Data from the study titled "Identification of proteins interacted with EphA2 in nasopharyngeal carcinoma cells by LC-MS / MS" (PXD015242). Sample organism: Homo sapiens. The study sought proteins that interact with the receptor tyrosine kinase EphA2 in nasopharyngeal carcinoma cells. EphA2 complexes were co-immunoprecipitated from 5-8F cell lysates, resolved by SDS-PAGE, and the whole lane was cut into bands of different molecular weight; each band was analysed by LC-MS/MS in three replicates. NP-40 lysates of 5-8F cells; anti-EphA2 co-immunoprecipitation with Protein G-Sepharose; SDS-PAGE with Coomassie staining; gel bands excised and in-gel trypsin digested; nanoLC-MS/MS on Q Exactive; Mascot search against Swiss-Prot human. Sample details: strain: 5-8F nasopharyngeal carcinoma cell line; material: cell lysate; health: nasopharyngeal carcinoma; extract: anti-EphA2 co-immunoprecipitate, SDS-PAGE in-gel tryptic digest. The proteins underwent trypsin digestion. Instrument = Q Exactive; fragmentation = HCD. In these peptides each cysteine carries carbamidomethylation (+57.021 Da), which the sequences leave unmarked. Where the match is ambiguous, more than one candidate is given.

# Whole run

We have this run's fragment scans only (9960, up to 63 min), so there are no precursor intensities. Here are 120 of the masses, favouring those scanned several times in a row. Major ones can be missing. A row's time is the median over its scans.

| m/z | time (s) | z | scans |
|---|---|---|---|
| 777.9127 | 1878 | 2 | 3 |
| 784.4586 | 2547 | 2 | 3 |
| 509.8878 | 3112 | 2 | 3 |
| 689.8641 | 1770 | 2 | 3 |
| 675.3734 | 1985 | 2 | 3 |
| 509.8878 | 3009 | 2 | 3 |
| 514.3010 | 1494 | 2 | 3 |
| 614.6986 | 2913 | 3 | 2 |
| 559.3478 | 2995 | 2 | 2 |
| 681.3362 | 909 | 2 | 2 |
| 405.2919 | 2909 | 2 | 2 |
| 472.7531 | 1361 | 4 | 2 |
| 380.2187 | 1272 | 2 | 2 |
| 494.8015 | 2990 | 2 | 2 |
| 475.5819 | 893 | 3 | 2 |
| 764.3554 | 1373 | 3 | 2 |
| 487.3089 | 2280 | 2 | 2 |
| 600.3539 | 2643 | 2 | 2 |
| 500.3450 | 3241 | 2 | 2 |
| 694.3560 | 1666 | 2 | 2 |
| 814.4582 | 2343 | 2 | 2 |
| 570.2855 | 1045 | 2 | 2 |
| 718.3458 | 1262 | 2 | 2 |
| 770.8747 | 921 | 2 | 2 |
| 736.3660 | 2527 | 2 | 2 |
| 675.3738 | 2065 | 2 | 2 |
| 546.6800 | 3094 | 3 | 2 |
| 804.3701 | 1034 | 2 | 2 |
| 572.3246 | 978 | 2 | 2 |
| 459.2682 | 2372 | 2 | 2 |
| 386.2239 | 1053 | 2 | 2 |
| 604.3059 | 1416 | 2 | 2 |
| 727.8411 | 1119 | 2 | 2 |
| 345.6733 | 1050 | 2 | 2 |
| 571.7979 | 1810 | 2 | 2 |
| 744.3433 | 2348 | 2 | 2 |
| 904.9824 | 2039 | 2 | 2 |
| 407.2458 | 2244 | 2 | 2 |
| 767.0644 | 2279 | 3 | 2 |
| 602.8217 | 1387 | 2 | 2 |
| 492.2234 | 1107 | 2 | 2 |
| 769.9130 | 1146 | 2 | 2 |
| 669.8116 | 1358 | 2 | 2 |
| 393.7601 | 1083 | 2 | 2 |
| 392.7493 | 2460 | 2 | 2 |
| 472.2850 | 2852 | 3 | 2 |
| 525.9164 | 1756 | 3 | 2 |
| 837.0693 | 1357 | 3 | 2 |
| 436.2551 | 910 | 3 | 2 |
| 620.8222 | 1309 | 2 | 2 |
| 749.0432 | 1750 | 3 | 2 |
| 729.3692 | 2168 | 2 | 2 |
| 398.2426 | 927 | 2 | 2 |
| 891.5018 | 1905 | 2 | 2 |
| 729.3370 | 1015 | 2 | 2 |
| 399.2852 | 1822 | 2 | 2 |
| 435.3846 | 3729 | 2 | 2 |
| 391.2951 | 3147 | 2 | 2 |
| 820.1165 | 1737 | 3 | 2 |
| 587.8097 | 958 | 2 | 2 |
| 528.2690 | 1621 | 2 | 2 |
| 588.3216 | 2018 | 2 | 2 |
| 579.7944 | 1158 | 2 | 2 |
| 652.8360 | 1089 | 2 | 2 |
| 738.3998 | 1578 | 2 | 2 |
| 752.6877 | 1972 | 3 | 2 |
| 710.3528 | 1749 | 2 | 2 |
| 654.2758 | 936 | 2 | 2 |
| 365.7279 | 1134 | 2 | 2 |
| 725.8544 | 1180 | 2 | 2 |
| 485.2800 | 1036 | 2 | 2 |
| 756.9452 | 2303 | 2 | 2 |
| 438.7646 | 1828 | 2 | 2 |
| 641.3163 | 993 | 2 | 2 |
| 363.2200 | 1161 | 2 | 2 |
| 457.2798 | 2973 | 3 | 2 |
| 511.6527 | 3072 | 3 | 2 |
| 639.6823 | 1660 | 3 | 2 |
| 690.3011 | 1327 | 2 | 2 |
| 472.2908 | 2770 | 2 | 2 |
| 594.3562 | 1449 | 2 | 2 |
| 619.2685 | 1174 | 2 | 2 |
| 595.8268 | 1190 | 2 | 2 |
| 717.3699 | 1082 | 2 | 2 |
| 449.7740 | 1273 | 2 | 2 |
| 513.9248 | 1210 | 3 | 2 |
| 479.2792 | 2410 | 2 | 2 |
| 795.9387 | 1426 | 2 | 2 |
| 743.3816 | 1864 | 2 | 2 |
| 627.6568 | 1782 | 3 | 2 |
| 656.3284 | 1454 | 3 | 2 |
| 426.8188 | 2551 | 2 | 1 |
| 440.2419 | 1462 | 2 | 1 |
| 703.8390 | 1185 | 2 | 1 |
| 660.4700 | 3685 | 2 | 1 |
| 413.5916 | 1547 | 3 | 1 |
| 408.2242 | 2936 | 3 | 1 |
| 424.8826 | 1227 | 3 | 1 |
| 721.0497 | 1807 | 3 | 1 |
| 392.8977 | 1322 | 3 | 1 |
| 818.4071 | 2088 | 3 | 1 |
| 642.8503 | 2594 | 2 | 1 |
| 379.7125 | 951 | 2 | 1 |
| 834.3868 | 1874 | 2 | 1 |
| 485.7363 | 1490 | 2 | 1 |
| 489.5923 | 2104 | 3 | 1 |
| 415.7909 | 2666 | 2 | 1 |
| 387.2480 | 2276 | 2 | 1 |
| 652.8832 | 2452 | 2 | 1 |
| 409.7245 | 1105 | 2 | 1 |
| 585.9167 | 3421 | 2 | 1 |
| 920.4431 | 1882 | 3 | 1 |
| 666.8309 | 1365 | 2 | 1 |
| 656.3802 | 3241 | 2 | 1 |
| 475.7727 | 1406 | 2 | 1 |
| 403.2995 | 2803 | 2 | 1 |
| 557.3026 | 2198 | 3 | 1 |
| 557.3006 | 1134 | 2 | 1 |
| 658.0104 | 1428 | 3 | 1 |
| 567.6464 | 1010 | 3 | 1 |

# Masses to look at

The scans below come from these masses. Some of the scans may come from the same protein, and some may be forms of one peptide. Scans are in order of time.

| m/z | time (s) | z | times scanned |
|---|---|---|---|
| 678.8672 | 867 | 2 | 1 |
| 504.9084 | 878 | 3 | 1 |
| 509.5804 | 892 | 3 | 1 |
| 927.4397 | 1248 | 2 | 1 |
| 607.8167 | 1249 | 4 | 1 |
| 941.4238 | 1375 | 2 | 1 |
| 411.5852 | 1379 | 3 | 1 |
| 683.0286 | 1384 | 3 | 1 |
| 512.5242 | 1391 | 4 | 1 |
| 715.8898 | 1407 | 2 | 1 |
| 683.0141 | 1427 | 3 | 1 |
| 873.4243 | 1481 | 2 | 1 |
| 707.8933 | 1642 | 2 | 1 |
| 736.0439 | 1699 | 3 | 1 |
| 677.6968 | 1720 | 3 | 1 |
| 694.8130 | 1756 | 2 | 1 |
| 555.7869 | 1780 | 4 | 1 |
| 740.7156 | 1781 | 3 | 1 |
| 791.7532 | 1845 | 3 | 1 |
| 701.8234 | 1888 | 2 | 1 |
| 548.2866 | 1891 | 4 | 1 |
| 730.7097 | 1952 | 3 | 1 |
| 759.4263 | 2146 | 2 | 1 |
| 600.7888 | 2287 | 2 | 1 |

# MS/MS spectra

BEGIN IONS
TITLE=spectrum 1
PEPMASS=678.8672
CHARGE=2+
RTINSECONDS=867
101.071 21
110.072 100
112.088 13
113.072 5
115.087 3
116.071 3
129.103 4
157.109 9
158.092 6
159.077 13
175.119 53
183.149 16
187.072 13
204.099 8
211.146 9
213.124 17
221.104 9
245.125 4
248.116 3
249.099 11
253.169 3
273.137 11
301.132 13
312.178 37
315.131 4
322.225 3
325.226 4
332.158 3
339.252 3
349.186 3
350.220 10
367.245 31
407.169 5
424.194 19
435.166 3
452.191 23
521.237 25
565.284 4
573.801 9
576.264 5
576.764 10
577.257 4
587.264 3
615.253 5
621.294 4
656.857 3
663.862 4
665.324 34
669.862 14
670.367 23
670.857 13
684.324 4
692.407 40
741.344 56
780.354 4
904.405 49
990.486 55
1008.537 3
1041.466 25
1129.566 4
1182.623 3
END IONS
Ion assignments:
175.119  y1 +R
349.186  y3 +SS
665.324  y6 +TSQ
780.354  y7 +D
990.486  y9 +PL
573.801  y10++ +R
211.146  b2 +PL
367.245  b3 +R
692.407  b6 +PLD
1008.537  b9 +TSQ
1182.623  b11 +SS
157.109  y1-H2O
158.092  y1-NH3
245.125  y2-NH3
332.158  y3-NH3
1129.566  y10-NH3
565.284  y10-NH3++
350.220  b3-NH3
183.149  a2
339.252  a3
669.862  precursor-H2O++
101.071  immonium Q
112.088  immonium R-NH3
What it could be:
#1 PLRPLDTSQSSR - 0.99
Source protein: E3 ubiquitin-protein ligase CBL (CBL, P22681)

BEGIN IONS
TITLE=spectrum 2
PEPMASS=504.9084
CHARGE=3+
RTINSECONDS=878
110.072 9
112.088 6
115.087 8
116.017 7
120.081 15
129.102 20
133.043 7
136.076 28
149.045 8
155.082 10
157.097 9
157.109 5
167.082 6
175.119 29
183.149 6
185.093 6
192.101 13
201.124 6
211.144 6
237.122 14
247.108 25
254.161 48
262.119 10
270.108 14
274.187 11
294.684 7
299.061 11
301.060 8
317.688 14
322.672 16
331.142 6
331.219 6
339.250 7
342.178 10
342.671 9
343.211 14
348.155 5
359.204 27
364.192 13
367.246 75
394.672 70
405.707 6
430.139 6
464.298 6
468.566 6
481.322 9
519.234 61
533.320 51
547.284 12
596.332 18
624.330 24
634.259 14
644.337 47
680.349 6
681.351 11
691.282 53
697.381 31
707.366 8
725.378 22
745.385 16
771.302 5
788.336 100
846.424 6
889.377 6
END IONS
Ion assignments:
175.119  y1 +R
359.204  y3 +PS
519.234  y4 +C
634.259  y5 +D
691.282  y6 +G
788.336  y7 +P
394.672  y7++
889.377  y8 +T
254.161  b2 +RP
367.246  b3 +L
464.298  b4 +P
624.330  b5 +C
725.378  b6 +T
157.109  y1-H2O
342.178  y3-NH3
771.302  y7-NH3
707.366  b6-H2O
339.250  a3
596.332  a5
697.381  a6
155.082  int. PG
157.097  int. PS-CO
167.082  int. PS-H2O
183.149  int. PL-CO
185.093  int. PS
211.144  int. PL
270.108  int. PGD
430.139  int. PGDC
112.088  immonium R-NH3
133.043  immonium C(cam)
What it could be:
#1 RPLPCTPGDCPSR - 0.99
Source protein: E3 ubiquitin-protein ligase CBL (CBL, P22681)

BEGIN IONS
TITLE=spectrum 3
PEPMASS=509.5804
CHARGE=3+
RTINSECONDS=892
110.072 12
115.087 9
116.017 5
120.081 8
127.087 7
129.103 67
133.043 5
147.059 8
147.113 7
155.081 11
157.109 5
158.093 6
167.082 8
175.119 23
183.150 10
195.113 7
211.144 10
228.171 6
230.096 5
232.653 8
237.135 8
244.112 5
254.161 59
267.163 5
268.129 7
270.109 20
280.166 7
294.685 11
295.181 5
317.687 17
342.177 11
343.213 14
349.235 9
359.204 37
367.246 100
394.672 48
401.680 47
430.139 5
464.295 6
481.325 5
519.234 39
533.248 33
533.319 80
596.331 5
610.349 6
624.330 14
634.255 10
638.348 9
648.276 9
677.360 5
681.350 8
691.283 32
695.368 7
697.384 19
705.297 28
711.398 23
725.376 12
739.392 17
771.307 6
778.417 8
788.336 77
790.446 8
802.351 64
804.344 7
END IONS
Ion assignments: -
What it could be: unassigned

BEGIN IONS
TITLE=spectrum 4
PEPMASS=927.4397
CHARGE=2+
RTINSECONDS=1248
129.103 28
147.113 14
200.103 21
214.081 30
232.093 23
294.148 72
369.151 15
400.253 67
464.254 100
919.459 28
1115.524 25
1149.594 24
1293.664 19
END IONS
Ion assignments:
147.113  y1 +K
294.148  y2 +M(+15.99)
464.254  y4 +GL
1149.594  y13
232.093  b3 +SSG
129.103  y1-H2O
400.253  y4-CH4SO
214.081  b3-H2O
What it could be:
#1 SSGAGGGSGSGGSGSGGLIGLM(+15.99)K - 0.90
Source protein: E3 ubiquitin-protein ligase CBL (CBL, P22681)

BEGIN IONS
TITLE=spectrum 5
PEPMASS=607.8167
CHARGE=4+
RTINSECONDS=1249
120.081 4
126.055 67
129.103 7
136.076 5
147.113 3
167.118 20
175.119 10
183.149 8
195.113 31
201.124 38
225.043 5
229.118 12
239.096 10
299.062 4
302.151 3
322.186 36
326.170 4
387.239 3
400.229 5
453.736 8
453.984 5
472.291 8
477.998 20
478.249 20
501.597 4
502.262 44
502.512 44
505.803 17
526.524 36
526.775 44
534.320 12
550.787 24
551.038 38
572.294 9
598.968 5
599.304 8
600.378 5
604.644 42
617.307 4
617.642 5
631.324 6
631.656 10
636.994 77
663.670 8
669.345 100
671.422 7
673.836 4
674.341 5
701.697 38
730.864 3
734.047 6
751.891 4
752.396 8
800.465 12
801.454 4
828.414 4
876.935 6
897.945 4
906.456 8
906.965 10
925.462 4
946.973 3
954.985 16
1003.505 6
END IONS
Ion assignments:
175.119  y1 +R
400.229  y3 +PQ
322.186  y5++ +SR
673.836  y12++
751.891  y13++ +R
501.597  y13+++
572.294  y15+++ +PD
906.456  y16++ +P
604.644  y16+++
954.985  y17++ +P
636.994  y17+++
1003.505  y18++ +P
669.345  y18+++
701.697  y19+++ +P
526.524  y19++++
734.047  y20+++ +P
550.787  y20++++
229.118  b2 +DL
326.170  b3 +P
897.945  y16-NH3++
502.262  b5-H2O
201.124  a2
167.118  int. PP-CO
195.113  int. PP
136.076  immonium Y
526.775  y19++++ iso1
551.038  y20++++ iso1
674.341  y12++ iso1
906.965  y16++ iso1
What it could be:
#1 DLPPPPPPDRPYSVGAESRPQR - 0.99
Source protein: E3 ubiquitin-protein ligase CBL (CBL, P22681)

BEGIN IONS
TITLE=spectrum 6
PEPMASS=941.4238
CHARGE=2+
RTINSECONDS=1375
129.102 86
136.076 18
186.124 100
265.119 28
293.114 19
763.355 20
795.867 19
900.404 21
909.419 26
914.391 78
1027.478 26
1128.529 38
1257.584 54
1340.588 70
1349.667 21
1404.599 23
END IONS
Ion assignments:
914.391  y7
1027.478  y8 +L
1128.529  y9 +T
1257.584  y10 +E
1404.599  y11 +M(+15.99)
293.114  b2 +YE
265.119  a2
909.419  precursor-CH4SO++
186.124  int. GK
136.076  immonium Y
What it could be:
#1 YEGKM(+15.99)ETLGENEYFR - 0.90
Source protein: E3 ubiquitin-protein ligase CBL (CBL, P22681)

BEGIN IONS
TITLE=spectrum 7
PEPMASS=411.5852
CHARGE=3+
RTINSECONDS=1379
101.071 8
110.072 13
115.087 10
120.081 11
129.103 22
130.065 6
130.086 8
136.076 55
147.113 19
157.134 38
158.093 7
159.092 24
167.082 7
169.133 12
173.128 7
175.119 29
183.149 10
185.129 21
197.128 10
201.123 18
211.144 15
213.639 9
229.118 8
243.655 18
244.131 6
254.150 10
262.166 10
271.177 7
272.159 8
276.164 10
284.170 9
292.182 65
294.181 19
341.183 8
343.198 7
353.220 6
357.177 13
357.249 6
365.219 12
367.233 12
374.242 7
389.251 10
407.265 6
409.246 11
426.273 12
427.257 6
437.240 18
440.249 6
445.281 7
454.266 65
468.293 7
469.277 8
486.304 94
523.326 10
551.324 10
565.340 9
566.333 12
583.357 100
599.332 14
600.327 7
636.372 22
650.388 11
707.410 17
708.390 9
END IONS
Ion assignments:
175.119  y1 +R
389.251  y3 +TL
486.304  y4 +P
243.655  y4++
583.357  y5 +P
292.182  y5++
244.131  b2 +DK
341.183  b3 +P
454.266  b4 +L
551.324  b5 +P
276.164  b5++
650.388  b6 +V
158.093  y1-NH3
271.177  y2-NH3
468.293  y4-H2O
469.277  y4-NH3
566.333  y5-NH3
437.240  b4-NH3
365.219  b7-H2O++
426.273  a4
523.326  a5
169.133  int. PV-CO
183.149  int. PL-CO
197.128  int. PV
211.144  int. PL
294.181  int. PVP
407.265  int. PLPV
409.246  int. PPTL
What it could be:
#1 DKPLPVPPTLR - 0.99
Source protein: E3 ubiquitin-protein ligase CBL (CBL, P22681)

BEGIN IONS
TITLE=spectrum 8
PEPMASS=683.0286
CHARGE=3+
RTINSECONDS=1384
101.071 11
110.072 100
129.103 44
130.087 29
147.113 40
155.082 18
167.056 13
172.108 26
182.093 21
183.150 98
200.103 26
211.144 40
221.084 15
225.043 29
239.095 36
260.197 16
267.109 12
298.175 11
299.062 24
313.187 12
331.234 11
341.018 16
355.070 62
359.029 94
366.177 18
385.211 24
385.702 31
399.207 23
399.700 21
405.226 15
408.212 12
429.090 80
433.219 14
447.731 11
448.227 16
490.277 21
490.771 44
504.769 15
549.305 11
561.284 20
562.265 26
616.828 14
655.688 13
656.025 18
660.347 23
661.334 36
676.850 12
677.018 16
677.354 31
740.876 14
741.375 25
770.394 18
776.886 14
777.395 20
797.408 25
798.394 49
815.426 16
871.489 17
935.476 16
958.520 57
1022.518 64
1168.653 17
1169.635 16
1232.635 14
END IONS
Ion assignments:
147.113  y1 +K
260.197  y2 +L
331.234  y3 +A
549.305  y5 +AM(+15.99)
1022.518  y10
616.828  y12++ +PI
200.103  b2 +QA
313.187  b3 +L
408.212  b7++
129.103  y1-H2O
130.087  y1-NH3
871.489  y9-CH4SO
958.520  y10-CH4SO
1168.653  y12-CH4SO
182.093  b2-H2O
433.219  b4-NH3
562.265  b5-NH3
660.347  b6-H2O
661.334  b6-NH3
797.408  b7-H2O
798.394  b7-NH3
399.207  b7-H2O++
399.700  b7-NH3++
447.731  b8-H2O++
448.227  b8-NH3++
504.769  b9-NH3++
676.850  b13-NH3++
740.876  b14-H2O++
741.375  b14-NH3++
776.886  b15-NH3++
101.071  a1
172.108  a2
677.018  precursor-H2O+++
677.354  precursor-NH3+++
183.150  int. PI-CO
211.144  int. PI
267.109  int. HE
298.175  int. PIS
366.177  int. HEV
385.211  int. PISS
110.072  immonium H
777.395  b15-NH3++ iso1
What it could be:
#1 QALHEVHPISSGLEAM(+15.99)ALK - 0.98
Source protein: E3 ubiquitin-protein ligase CBL (CBL, P22681)

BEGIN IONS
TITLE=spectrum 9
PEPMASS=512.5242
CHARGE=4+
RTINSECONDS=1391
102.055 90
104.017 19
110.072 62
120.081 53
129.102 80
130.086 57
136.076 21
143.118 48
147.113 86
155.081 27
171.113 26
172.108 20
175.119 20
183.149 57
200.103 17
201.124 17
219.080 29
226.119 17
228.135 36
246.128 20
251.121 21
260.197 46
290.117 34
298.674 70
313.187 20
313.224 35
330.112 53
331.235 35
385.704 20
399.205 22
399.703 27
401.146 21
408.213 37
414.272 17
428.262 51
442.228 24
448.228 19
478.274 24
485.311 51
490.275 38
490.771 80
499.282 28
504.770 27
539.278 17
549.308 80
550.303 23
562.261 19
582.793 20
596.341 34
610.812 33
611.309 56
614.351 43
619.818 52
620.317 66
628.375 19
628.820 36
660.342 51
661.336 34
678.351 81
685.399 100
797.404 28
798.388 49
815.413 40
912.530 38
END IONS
Same neutral mass as scan 8, in a different charge state and at about the same time. Shared peaks include that scan's b2, b3, b7++, y1, y2, y3 and y5.
Ion assignments:
147.113  y1 +K
260.197  y2 +L
331.235  y3 +A
478.274  y4 +M(+15.99)
549.308  y5 +A
200.103  b2 +QA
313.187  b3 +L
678.351  b6 +HEV
815.413  b7 +H
408.213  b7++
628.820  b12++
129.102  y1-H2O
130.086  y1-NH3
313.224  y3-H2O
414.272  y4-CH4SO
485.311  y5-CH4SO
614.351  y6-CH4SO
562.261  b5-NH3
660.342  b6-H2O
661.336  b6-NH3
797.404  b7-H2O
798.388  b7-NH3
399.205  b7-H2O++
399.703  b7-NH3++
448.228  b8-NH3++
504.770  b9-NH3++
619.818  b12-H2O++
620.317  b12-NH3++
172.108  a2
143.118  int. GL-CO
171.113  int. GL
201.124  int. IS
219.080  int. AM(+15.99)
290.117  int. AM(+15.99)A
442.228  int. PISSG
102.055  immonium E
110.072  immonium H
What it could be:
#1 QALHEVHPISSGLEAM(+15.99)ALK - 0.99
Source protein: E3 ubiquitin-protein ligase CBL (CBL, P22681)

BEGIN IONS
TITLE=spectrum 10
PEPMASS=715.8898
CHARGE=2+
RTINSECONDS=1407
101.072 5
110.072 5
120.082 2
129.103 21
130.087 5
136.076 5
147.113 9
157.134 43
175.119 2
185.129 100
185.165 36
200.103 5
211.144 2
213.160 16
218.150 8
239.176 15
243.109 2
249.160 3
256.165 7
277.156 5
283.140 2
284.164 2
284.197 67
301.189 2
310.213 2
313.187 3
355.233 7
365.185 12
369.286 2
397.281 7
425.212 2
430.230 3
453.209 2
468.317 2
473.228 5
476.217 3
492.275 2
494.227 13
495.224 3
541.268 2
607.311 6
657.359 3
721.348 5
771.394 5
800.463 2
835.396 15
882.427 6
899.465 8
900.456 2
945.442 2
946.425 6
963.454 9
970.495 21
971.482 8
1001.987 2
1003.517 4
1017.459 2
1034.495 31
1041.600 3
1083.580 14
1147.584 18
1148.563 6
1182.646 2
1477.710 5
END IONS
Ion assignments:
147.113  y1 +K
218.150  y2 +A
365.185  y3 +M(+15.99)
494.227  y4 +E
607.311  y5 +I
721.348  y6 +N
835.396  y7 +N
963.454  y8 +Q
1034.495  y9 +A
1147.584  y10 +I
185.129  b2 +AL
284.197  b3 +V
397.281  b4 +I
468.317  b5 +A
129.103  y1-H2O
130.087  y1-NH3
301.189  y3-CH4SO
430.230  y4-CH4SO
476.217  y4-H2O
657.359  y6-CH4SO
945.442  y8-H2O
946.425  y8-NH3
473.228  y8-H2O++
970.495  y9-CH4SO
1017.459  y9-NH3
1083.580  y10-CH4SO
1182.646  y11-CH4SO
157.134  a2
369.286  a4
185.165  int. LV-CO
200.103  int. AQ
213.160  int. LV
243.109  int. QN
313.187  int. IAQ
101.072  immonium Q
What it could be:
#1 ALVIAQNNIEM(+15.99)AK - 0.99
Source protein: E3 ubiquitin-protein ligase CBL (CBL, P22681)

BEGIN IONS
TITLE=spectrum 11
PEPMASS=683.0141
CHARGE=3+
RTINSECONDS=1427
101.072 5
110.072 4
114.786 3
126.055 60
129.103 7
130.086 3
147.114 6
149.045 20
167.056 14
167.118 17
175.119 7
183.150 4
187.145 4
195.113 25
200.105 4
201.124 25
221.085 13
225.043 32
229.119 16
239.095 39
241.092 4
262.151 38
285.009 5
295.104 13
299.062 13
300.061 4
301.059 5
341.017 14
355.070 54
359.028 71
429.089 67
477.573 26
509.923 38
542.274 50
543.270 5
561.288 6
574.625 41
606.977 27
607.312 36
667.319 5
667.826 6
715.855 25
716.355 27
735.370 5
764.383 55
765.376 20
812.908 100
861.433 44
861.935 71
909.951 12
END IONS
Compared with scan 5, the neutral mass is about 381.22 Da lighter. The peaks in common include that scan's b2 and y1. Shifted by that mass, divided by the ion's charge: scan 5's y13++ to 561.288 (y10++ here), y16++ to 715.855 (y13++ here), y17++ to 764.383 (y14++ here), y18++ to 812.908 (y15++ here), y19+++ to 574.625 (y16+++ here).
Ion assignments:
175.119  y1 +R
262.151  y2 +S
561.288  y10++
715.855  y13++ +PPD
764.383  y14++ +P
812.908  y15++ +P
861.433  y16++ +P
574.625  y16+++
909.951  y17++ +P
606.977  y17+++
229.119  b2 +DL
201.124  a2
607.312  y17+++ iso1
716.355  y13++ iso1
861.935  y16++ iso1
What it could be:
#1 DLPPPPPPDRPYSVGAESR - 0.99
Source protein: E3 ubiquitin-protein ligase CBL (CBL, P22681)

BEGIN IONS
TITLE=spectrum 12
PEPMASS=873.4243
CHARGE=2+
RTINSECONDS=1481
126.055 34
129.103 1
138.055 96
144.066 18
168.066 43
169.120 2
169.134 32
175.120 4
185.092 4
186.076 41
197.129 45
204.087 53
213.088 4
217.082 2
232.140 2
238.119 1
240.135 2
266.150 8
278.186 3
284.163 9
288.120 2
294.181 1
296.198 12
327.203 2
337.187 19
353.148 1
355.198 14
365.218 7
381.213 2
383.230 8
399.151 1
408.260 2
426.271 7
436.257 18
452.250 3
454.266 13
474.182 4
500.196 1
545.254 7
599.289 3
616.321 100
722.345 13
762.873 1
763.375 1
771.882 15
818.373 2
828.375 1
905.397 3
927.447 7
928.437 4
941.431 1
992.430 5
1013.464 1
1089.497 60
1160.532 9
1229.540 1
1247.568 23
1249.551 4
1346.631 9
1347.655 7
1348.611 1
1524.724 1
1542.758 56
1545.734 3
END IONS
Ion assignments:
175.120  y1 +R
232.140  y2 +G
616.321  y5 +PWT
818.373  y7 +SD
992.430  y9 +SS
1089.497  y10 +P
545.254  y10++
1160.532  y11 +A
1247.568  y12 +S
1346.631  y13 +V
722.345  y14++ +P
197.129  b2 +VP
296.198  b3 +V
383.230  b4 +S
454.266  b5 +A
927.447  b10
599.289  y5-NH3
1229.540  y12-H2O
278.186  b3-H2O
365.218  b4-H2O
436.257  b5-H2O
169.134  a2
426.271  a5
138.055  HexNAc fragment
144.066  HexNAc fragment
168.066  HexNAc-2H2O
186.076  HexNAc-H2O
204.087  HexNAc
771.882  Y0++
1542.758  Y0
185.092  int. PS
213.088  int. DP
266.150  int. PVS-H2O
284.163  int. PVS
355.198  int. PVSA
452.250  int. PVSAP
474.182  int. PSSSD
What it could be:
#1 VPVSAPSSSDPWTGR with O-linked sugar of composition HexNAc1 (+203.079 Da) (unlocalised) - 0.90
Source protein: E3 ubiquitin-protein ligase CBL (CBL, P22681)

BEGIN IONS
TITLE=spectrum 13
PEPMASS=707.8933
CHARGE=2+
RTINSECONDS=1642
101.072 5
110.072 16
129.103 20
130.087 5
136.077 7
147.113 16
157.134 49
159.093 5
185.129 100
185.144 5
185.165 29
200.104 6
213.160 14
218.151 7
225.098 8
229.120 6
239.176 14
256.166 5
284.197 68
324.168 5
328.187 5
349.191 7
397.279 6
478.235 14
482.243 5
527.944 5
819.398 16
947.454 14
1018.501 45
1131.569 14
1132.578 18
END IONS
Compared with scan 10, this peptide measures about 15.99 Da lighter. The peaks in common include that scan's b2, b3, b4, y1 and y2. Moved by the same mass: scan 10's y3 to 349.191, y4 to 478.235, y7 to 819.398, y8 to 947.454, y9 to 1018.501.
Ion assignments:
147.113  y1 +K
218.151  y2 +A
349.191  y3 +M
478.235  y4 +E
819.398  y7 +NNI
947.454  y8 +Q
1018.501  y9 +A
185.129  b2 +AL
284.197  b3 +V
397.279  b4 +I
129.103  y1-H2O
130.087  y1-NH3
157.134  a2
185.165  int. LV-CO
200.104  int. AQ
213.160  int. LV
101.072  immonium Q
What it could be:
#1 ALVIAQNNIEMAK - 0.99
Source protein: E3 ubiquitin-protein ligase CBL (CBL, P22681)

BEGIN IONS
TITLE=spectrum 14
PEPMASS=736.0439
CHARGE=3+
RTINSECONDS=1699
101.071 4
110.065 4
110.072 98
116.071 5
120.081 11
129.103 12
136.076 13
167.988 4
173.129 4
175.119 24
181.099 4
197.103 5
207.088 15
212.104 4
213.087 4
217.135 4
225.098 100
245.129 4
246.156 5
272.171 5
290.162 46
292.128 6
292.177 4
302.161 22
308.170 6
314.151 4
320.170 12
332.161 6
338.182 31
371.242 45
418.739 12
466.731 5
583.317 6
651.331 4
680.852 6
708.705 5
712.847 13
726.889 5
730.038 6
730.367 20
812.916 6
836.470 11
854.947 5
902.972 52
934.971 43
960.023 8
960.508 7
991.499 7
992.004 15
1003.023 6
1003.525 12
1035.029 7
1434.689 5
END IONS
Ion assignments:
175.119  y1 +R
272.171  y2 +P
371.242  y3 +V
583.317  y5 +PD
836.470  y7 +PR
418.739  y7++
712.847  y12++
812.916  y14++ +SL
934.971  y16++ +PF
991.499  y17++ +L
1035.029  y18++ +S
225.098  b2 +HS
338.182  b3 +L
680.852  y12-CH4SO++
902.972  y16-CH4SO++
1003.023  y18-CH4SO++
207.088  b2-H2O
320.170  b3-H2O
651.331  b6-H2O
197.103  a2
730.038  precursor-H2O+++
730.367  precursor-NH3+++
213.087  int. PD
217.135  int. PF-CO
245.129  int. PF
314.151  int. PFS-H2O
332.161  int. PFS
101.071  immonium Q
110.072  immonium H
120.081  immonium F
992.004  y17++ iso1
1003.525  y18-CH4SO++ iso1
What it could be:
#1 HSLPFSLPSQM(+15.99)EPRPDVPR - 0.99
Source protein: E3 ubiquitin-protein ligase CBL (CBL, P22681)

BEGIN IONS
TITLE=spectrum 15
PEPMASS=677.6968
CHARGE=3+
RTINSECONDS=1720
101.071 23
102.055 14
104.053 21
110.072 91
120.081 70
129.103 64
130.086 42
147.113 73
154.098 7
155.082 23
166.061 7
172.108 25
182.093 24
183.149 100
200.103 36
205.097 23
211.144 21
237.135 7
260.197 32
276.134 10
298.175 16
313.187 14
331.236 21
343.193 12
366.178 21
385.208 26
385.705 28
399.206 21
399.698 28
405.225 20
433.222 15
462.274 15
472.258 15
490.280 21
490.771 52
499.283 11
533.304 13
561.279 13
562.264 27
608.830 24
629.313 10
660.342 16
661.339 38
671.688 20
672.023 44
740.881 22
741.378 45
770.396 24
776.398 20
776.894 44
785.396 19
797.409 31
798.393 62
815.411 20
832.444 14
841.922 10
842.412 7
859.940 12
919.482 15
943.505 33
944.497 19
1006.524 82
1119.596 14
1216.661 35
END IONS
Compared with scan 8, the neutral mass is about 16.00 Da lighter. The peaks in common include scan 8's b2, b3, y1, y2 and y3. Moved by the same mass, divided by the ion's charge: scan 8's y5 to 533.304, y10 to 1006.524, y12++ to 608.830.
Ion assignments:
147.113  y1 +K
260.197  y2 +L
331.236  y3 +A
462.274  y4 +M
533.304  y5 +A
832.444  y8 +GLE
919.482  y9 +S
1006.524  y10 +S
1119.596  y11 +I
1216.661  y12 +P
608.830  y12++
859.940  y16++
200.103  b2 +QA
313.187  b3 +L
815.411  b7
785.396  b15++
129.103  y1-H2O
130.086  y1-NH3
943.505  y18-NH3++
182.093  b2-H2O
433.222  b4-NH3
561.279  b5-H2O
562.264  b5-NH3
660.342  b6-H2O
661.339  b6-NH3
797.409  b7-H2O
798.393  b7-NH3
399.206  b7-H2O++
399.698  b7-NH3++
740.881  b14-H2O++
741.378  b14-NH3++
776.398  b15-H2O++
776.894  b15-NH3++
841.922  b16-H2O++
842.412  b16-NH3++
101.071  a1
172.108  a2
671.688  precursor-H2O+++
672.023  precursor-NH3+++
183.149  int. PI-CO
211.144  int. PI
237.135  int. VH
298.175  int. PIS
366.178  int. HEV
385.208  int. PISS
102.055  immonium E
104.053  immonium M
110.072  immonium H
What it could be:
#1 QALHEVHPISSGLEAMALK - 0.99
Source protein: E3 ubiquitin-protein ligase CBL (CBL, P22681)

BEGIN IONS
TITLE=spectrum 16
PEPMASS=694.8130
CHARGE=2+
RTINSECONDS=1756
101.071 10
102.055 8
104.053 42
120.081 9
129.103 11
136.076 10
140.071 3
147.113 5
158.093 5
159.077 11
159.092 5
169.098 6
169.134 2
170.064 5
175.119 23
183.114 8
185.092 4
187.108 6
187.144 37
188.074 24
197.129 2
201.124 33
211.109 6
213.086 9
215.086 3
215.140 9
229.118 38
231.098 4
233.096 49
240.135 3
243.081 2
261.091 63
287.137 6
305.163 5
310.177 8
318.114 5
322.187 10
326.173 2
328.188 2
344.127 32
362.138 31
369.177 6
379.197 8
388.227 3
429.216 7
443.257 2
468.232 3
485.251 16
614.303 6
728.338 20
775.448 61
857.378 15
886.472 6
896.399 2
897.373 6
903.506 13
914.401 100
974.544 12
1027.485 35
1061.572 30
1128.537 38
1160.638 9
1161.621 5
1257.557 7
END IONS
Relative to scan 6, the neutral mass is about 493.22 Da lighter. The peaks in common include that scan's y7, y8 and y9.
Ion assignments:
175.119  y1 +R
322.187  y2 +F
485.251  y3 +Y
728.338  y5 +NE
857.378  y6 +E
914.401  y7 +G
1027.485  y8 +L
1128.537  y9 +T
261.091  b2 +ME
362.138  b3 +T
158.093  y1-NH3
305.163  y2-NH3
896.399  y7-H2O
897.373  y7-NH3
243.081  b2-H2O
344.127  b3-H2O
233.096  a2
187.144  int. TL-CO
197.129  int. TL-H2O
213.086  int. ET-H2O
215.140  int. TL
231.098  int. ET
102.055  immonium E
104.053  immonium M
120.081  immonium F
136.076  immonium Y
What it could be:
#1 METLGENEYFR - 0.99
Source protein: E3 ubiquitin-protein ligase CBL (CBL, P22681)
Likely co-fragmented peptide: EVVSAQPATFLAR (2+), giving b2 229.118, b3 328.188, y7 775.448, y8 903.506, y9 974.544, y10 1061.572, y11 1160.638

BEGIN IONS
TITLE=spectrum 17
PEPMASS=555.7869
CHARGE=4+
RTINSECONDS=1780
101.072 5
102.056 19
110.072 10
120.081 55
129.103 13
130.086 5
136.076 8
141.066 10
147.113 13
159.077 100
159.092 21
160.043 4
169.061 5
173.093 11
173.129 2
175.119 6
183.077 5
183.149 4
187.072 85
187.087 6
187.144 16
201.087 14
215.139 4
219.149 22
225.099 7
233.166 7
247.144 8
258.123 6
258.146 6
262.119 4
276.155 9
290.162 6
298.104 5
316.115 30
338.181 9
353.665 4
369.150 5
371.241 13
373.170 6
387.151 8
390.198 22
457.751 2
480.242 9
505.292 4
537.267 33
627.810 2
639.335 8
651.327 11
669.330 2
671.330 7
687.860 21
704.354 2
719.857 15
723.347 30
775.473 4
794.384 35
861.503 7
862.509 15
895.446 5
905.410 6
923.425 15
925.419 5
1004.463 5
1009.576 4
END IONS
Ion assignments:
175.119  y1 +R
371.241  y3 +VP
247.144  y6+++ +RPD
627.810  y10++
671.330  y11++ +S
719.857  y12++ +P
480.242  y12+++
225.099  b2 +HS
338.181  b3 +L
669.330  b6 +PFS
639.335  y11-CH4SO++
687.860  y12-CH4SO++
651.327  b6-H2O
101.072  immonium Q
110.072  immonium H
120.081  immonium F
What it could be:
#1 HSLPFSLPSQM(+15.99)E(+14.02)PRPDVPR - 0.40
#2 HSLPFSLPSQM(+15.99)EPRPD(+14.02)VPR - 0.20
#3 HSLPFSLPSQM(+15.99)EPR(+14.02)PDVPR - 0.10
#4 none of these - 0.30
Source protein: E3 ubiquitin-protein ligase CBL (CBL, P22681), if the peptide is right

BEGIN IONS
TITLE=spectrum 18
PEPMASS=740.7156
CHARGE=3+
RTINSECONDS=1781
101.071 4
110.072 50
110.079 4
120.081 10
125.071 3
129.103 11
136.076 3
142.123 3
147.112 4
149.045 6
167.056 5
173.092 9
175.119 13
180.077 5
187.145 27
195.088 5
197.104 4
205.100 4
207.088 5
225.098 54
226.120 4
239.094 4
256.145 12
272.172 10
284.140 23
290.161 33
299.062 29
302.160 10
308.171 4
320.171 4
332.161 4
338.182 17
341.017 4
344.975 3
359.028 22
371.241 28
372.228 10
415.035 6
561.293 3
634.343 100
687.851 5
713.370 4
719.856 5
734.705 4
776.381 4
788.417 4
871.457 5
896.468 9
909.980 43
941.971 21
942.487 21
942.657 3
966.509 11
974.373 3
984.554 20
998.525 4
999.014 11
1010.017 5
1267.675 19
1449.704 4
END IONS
Ion assignments:
175.119  y1 +R
272.172  y2 +P
371.241  y3 +V
719.856  y12++
941.971  y16++
998.525  y17++ +L
225.098  b2 +HS
338.182  b3 +L
966.509  b9
909.980  y16-CH4SO++
207.088  b2-H2O
320.171  b3-H2O
197.104  a2
734.705  precursor-H2O+++
332.161  int. PFS
101.071  immonium Q
110.072  immonium H
120.081  immonium F
What it could be:
#1 HSLPFSLPSQM(+15.99)E(+14.02)PRPDVPR - 0.20
#2 HSLPFSLPSQM(+15.99)EPRPD(+14.02)VPR - 0.10
#3 HSLPFSLPSQM(+15.99)EPR(+14.02)PDVPR - 0.05
#4 none of these - 0.65
Source protein: E3 ubiquitin-protein ligase CBL (CBL, P22681), if the peptide is right

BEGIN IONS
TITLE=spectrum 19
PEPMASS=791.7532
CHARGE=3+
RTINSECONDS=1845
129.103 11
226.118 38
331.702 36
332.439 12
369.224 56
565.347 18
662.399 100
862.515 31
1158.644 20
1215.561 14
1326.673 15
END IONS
Ion assignments:
369.224  y3 +PPR
565.347  y5 +PV
662.399  y6 +P
331.702  y6++
862.515  y8 +SL
1158.644  y11 +PQA
1215.561  b11
226.118  int. PQ
What it could be:
#1 VERPPSPFSM(+15.99)APQASLPPVPPR - 0.60
#2 none of these - 0.40
Source protein: E3 ubiquitin-protein ligase CBL (CBL, P22681), if the peptide is right

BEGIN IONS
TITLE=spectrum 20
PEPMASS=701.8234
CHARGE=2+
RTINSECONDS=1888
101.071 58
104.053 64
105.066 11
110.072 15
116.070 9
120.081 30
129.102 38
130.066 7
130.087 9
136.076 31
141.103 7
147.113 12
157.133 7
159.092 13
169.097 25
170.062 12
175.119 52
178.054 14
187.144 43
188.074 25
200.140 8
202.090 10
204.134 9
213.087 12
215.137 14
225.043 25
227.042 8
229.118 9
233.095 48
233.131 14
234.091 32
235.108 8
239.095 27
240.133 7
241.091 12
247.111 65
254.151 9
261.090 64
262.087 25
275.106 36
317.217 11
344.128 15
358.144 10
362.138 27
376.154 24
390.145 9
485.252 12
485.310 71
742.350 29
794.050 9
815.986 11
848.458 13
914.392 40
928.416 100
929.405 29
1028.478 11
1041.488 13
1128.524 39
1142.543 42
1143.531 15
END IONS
Relative to scan 16, the neutral mass is about 14.02 Da heavier. Recurring here: scan 16's b2, b3, y1 and y3. Moved by the same mass: scan 16's y5 to 742.350, y7 to 928.416, y9 to 1142.543.
Ion assignments:
175.119  y1 +R
485.252  y3 +YF
742.350  y5 +NE(+14.02)
928.416  y7 +GE
1142.543  y9 +TL
261.090  b2 +ME
362.138  b3 +T
344.128  b3-H2O
233.095  a2
104.053  immonium M
120.081  immonium F
136.076  immonium Y
What it could be:
#1 METLGENE(+14.02)YFR - 0.85
#2 none of these - 0.15
Source protein: E3 ubiquitin-protein ligase CBL (CBL, P22681)

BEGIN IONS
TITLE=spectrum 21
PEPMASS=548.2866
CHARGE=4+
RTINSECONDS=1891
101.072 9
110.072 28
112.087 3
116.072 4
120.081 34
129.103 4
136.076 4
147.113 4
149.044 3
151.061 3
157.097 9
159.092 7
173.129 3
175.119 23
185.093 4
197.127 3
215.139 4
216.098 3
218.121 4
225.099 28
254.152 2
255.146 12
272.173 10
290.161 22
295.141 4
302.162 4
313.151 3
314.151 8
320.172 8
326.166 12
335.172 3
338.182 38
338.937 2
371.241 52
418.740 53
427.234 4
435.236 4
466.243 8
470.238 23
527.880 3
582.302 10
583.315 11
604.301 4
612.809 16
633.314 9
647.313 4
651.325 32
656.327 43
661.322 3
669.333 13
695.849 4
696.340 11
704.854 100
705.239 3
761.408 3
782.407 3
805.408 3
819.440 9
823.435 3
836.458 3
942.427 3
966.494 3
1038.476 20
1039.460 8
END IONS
Against scan 14, the neutral mass is about 15.99 Da lighter. Recurring here: that scan's b2, b3, y1, y2, y3, y5 and y7++. Moved by the same mass, divided by the ion's charge: scan 14's y12++ to 704.854.
Ion assignments:
175.119  y1 +R
272.173  y2 +P
371.241  y3 +V
583.315  y5 +PD
418.740  y7++ +PR
612.809  y10++ +QME
656.327  y11++ +S
704.854  y12++ +P
470.238  y12+++
761.408  y13++ +L
225.099  b2 +HS
338.182  b3 +L
435.236  b4 +P
218.121  b4++
582.302  b5 +F
669.333  b6 +S
335.172  b6++
782.407  b7 +L
966.494  b9 +PS
255.146  y2-NH3
819.440  y7-NH3
647.313  y11-H2O++
695.849  y12-H2O++
696.340  y12-NH3++
320.172  b3-H2O
651.325  b6-H2O
326.166  b6-H2O++
604.301  b11-H2O++
157.097  int. PS-CO
185.093  int. PS
197.127  int. VP
216.098  int. SQ
295.141  int. PSQ-H2O
313.151  int. PSQ
466.243  int. PRPD
101.072  immonium Q
110.072  immonium H
112.087  immonium R-NH3
120.081  immonium F
What it could be:
#1 HSLPFSLPSQMEPRPDVPR - 0.99
Source protein: E3 ubiquitin-protein ligase CBL (CBL, P22681)

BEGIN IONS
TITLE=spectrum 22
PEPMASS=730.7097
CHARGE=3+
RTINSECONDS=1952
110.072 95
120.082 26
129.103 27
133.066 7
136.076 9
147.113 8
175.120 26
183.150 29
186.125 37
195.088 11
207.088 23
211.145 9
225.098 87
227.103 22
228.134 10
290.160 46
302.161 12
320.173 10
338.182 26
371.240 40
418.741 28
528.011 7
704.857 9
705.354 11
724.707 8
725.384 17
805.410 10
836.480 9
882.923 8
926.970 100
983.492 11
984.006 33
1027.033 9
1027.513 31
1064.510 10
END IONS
Same neutral mass as scan 21, at another charge. The peaks in common include scan 21's b2, b3, y1, y3, y7++ and y12++.
Ion assignments:
175.120  y1 +R
371.240  y3 +VP
186.125  y3++
836.480  y7
418.741  y7++
704.857  y12++
926.970  y16++
1027.033  y18++ +SL
225.098  b2 +HS
338.182  b3 +L
207.088  b2-H2O
320.173  b3-H2O
724.707  precursor-H2O+++
183.150  int. LP-CO
211.145  int. LP
227.103  int. EP
110.072  immonium H
120.082  immonium F
705.354  y12++ iso1
What it could be:
#1 HSLPFSLPSQMEPRPDVPR - 0.90
Source protein: E3 ubiquitin-protein ligase CBL (CBL, P22681)

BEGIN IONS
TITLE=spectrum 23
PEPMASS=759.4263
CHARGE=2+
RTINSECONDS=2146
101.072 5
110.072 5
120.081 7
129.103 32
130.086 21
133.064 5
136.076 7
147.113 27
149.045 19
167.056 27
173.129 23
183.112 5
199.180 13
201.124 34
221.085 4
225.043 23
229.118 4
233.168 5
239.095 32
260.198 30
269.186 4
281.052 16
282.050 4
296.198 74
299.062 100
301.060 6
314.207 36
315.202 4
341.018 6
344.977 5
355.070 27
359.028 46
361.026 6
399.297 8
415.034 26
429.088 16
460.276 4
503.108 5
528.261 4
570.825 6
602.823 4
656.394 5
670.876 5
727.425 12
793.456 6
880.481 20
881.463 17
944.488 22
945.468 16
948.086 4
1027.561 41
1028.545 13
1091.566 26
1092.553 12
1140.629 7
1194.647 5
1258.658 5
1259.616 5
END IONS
Ion assignments:
147.113  y1 +K
260.198  y2 +L
460.276  y4 +AE
944.488  y8
1091.566  y9 +F
602.823  y10++ +I
201.124  b2 +LS
314.207  b3 +L
1258.658  b11
129.103  y1-H2O
130.086  y1-NH3
656.394  y6-CH4SO
793.456  y7-CH4SO
1027.561  y9-CH4SO
570.825  y10-CH4SO++
183.112  b2-H2O
296.198  b3-H2O
1194.647  b11-CH4SO
173.129  a2
727.425  precursor-CH4SO++
110.072  immonium H
120.081  immonium F
What it could be:
#1 LSLIFSHM(+15.99)LAELK - 0.95
Source protein: E3 ubiquitin-protein ligase CBL (CBL, P22681) (or a close relative)

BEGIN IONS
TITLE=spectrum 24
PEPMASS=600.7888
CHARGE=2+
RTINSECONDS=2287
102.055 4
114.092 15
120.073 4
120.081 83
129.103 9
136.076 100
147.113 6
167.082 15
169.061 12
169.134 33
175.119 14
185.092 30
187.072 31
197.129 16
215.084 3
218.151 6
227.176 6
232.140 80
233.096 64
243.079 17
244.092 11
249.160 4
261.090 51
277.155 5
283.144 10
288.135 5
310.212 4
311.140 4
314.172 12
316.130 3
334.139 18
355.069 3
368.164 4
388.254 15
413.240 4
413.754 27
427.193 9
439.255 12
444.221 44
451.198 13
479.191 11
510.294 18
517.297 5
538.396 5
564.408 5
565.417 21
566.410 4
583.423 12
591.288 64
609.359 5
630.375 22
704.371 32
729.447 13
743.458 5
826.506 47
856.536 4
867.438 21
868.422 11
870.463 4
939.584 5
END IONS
Ion assignments:
175.119  y1 +R
232.140  y2 +G
444.221  y4 +PD
591.288  y5 +F
704.371  y6 +L
867.438  y7 +Y
187.072  b2 +EG
334.139  b3 +F
427.193  y4-NH3
169.061  b2-H2O
316.130  b3-H2O
479.191  b4-H2O
102.055  a1
249.160  int. YL-CO
277.155  int. YL
283.144  int. FY-CO
311.140  int. FY
120.081  immonium F
136.076  immonium Y
What it could be:
#1 EGFYLFPDGR - 0.99
Source protein: E3 ubiquitin-protein ligase CBL (CBL, P22681)

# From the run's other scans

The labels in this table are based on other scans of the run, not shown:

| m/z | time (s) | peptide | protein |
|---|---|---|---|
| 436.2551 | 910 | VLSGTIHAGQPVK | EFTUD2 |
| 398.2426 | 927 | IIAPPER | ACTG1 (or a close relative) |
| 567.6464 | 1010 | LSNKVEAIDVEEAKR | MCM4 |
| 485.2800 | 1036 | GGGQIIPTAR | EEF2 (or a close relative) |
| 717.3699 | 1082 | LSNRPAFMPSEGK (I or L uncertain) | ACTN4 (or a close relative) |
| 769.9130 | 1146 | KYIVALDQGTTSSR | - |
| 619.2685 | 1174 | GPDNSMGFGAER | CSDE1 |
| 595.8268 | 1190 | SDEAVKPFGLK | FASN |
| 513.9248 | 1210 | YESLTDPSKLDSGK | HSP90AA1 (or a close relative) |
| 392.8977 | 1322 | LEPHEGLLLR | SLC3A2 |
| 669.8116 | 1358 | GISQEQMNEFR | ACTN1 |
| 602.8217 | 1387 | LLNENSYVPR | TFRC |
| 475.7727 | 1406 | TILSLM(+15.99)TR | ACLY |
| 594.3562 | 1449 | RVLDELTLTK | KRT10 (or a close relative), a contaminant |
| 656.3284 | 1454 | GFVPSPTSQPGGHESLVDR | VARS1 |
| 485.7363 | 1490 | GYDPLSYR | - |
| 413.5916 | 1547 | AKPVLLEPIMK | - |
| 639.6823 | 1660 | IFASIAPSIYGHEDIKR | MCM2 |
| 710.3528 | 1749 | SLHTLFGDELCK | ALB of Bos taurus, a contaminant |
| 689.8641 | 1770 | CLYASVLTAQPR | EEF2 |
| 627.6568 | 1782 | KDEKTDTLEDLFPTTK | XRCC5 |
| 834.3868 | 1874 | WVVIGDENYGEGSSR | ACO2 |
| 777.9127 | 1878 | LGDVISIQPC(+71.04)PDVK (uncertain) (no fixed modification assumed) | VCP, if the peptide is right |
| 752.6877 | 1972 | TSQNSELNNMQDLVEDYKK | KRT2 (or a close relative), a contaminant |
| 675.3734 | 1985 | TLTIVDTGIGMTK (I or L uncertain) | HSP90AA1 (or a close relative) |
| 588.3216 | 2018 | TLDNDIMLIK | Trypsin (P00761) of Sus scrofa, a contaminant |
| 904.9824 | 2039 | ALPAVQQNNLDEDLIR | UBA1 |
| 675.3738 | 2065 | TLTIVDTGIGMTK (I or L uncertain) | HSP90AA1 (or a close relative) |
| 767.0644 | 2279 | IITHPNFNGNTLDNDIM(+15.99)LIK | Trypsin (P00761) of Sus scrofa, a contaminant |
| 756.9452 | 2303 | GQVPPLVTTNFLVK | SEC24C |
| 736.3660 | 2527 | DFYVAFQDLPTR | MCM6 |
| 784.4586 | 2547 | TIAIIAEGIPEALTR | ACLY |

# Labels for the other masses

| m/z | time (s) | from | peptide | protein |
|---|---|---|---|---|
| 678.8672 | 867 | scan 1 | PLRPLDTSQSSR | CBL |
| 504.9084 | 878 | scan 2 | RPLPCTPGDCPSR | CBL |
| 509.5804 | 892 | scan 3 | unlabelled | - |
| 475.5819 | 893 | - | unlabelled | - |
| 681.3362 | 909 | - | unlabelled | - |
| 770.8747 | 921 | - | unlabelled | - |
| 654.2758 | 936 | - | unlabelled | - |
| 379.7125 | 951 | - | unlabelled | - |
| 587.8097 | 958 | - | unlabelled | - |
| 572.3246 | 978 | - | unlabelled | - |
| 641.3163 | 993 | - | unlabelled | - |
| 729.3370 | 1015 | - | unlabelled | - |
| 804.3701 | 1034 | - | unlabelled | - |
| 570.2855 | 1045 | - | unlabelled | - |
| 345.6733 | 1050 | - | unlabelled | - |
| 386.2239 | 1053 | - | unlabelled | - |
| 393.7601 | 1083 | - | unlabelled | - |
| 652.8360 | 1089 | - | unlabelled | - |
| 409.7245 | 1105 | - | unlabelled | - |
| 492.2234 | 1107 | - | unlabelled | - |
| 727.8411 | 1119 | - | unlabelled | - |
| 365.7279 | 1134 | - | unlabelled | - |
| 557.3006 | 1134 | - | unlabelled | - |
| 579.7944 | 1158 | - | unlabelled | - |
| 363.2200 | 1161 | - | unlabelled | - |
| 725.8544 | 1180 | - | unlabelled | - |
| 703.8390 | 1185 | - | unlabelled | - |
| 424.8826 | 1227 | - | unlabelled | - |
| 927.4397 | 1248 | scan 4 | SSGAGGGSGSGGSGSGGLIGLM(+15.99)K | CBL |
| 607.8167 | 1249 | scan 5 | DLPPPPPPDRPYSVGAESRPQR | CBL |
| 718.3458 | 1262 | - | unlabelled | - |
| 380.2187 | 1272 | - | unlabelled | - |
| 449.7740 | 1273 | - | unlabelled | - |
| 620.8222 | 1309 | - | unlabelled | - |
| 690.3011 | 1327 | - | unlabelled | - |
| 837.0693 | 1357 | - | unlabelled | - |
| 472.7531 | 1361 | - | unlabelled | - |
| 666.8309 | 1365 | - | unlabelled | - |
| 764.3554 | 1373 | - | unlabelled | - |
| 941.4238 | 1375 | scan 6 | YEGKM(+15.99)ETLGENEYFR | CBL |
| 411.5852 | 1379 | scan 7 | DKPLPVPPTLR | CBL |
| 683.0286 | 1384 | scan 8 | QALHEVHPISSGLEAM(+15.99)ALK | CBL |
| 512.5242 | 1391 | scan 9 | QALHEVHPISSGLEAM(+15.99)ALK | CBL |
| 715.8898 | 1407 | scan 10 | ALVIAQNNIEM(+15.99)AK | CBL |
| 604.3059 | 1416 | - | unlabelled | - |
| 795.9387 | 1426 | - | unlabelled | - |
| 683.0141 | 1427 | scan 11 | DLPPPPPPDRPYSVGAESR | CBL |
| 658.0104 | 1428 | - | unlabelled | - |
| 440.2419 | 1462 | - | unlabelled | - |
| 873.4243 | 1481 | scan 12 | VPVSAPSSSDPWTGR with O-linked sugar of composition HexNAc1 (+203.079 Da) (unlocalised) | CBL |
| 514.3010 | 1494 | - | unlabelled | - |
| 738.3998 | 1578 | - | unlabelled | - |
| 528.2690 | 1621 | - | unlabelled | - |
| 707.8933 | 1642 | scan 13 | ALVIAQNNIEMAK | CBL |
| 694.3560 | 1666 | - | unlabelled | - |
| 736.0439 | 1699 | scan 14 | HSLPFSLPSQM(+15.99)EPRPDVPR | CBL |
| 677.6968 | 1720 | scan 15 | QALHEVHPISSGLEAMALK | CBL |
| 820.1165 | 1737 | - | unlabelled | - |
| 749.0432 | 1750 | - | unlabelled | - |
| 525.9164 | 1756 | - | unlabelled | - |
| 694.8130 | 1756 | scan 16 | METLGENEYFR | CBL |
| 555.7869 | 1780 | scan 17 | HSLPFSLPSQM(+15.99)E(+14.02)PRPDVPR (only a guess) | CBL, if the peptide is right |
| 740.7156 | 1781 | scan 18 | HSLPFSLPSQM(+15.99)E(+14.02)PRPDVPR (only a guess) | CBL, if the peptide is right |
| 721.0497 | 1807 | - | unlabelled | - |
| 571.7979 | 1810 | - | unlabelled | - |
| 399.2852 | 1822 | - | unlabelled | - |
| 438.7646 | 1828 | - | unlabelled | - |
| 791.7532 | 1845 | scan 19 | VERPPSPFSM(+15.99)APQASLPPVPPR (uncertain) | CBL, if the peptide is right |
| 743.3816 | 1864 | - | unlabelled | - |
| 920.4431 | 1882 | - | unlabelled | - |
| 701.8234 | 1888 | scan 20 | METLGENE(+14.02)YFR | CBL |
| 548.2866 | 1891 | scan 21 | HSLPFSLPSQMEPRPDVPR | CBL |
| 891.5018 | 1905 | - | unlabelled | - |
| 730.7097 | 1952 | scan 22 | HSLPFSLPSQMEPRPDVPR | CBL |
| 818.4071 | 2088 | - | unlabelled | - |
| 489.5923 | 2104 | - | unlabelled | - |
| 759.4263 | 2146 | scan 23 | LSLIFSHM(+15.99)LAELK | CBL (or a close relative) |
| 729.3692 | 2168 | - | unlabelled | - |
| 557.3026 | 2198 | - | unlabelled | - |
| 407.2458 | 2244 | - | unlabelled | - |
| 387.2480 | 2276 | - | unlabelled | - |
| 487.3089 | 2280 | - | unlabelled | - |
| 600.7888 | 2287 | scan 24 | EGFYLFPDGR | CBL |
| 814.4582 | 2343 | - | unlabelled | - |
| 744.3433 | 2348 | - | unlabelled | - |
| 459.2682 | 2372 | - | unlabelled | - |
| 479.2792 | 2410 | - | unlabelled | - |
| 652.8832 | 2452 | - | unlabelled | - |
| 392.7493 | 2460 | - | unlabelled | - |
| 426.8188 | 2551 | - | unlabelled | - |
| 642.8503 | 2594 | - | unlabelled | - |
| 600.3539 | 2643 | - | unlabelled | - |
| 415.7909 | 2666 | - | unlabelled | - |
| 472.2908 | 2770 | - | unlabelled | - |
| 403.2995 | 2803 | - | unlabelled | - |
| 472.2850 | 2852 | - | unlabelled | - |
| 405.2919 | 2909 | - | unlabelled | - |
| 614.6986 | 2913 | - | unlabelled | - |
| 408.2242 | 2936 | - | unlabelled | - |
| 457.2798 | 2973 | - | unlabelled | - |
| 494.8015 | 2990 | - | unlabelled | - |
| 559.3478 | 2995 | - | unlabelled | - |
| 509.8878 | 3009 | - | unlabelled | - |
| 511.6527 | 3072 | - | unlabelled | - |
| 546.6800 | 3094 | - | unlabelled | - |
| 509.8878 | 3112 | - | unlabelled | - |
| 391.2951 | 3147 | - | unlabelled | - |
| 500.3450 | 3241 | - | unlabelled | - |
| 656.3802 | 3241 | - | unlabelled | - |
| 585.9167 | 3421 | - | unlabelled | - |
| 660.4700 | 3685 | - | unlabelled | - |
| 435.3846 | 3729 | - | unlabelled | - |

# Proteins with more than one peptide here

- Scans 1, 2, 4, 5, 6, 7, 8, 9, 10, 11, 12, 13, 14, 15, 16, 20, 21, 22, 23 and 24: 14 peptides of E3 ubiquitin-protein ligase CBL (CBL, P22681). These scans cover residues 8-30, 102-116, 154-166, 207-225, 334-343, 530-575, 598-612, 618-636, 707-718 and 877-889 of its 906 residues. 1 of the peptides could also come from a close relative. Scans 17, 18 and 19 may belong here too.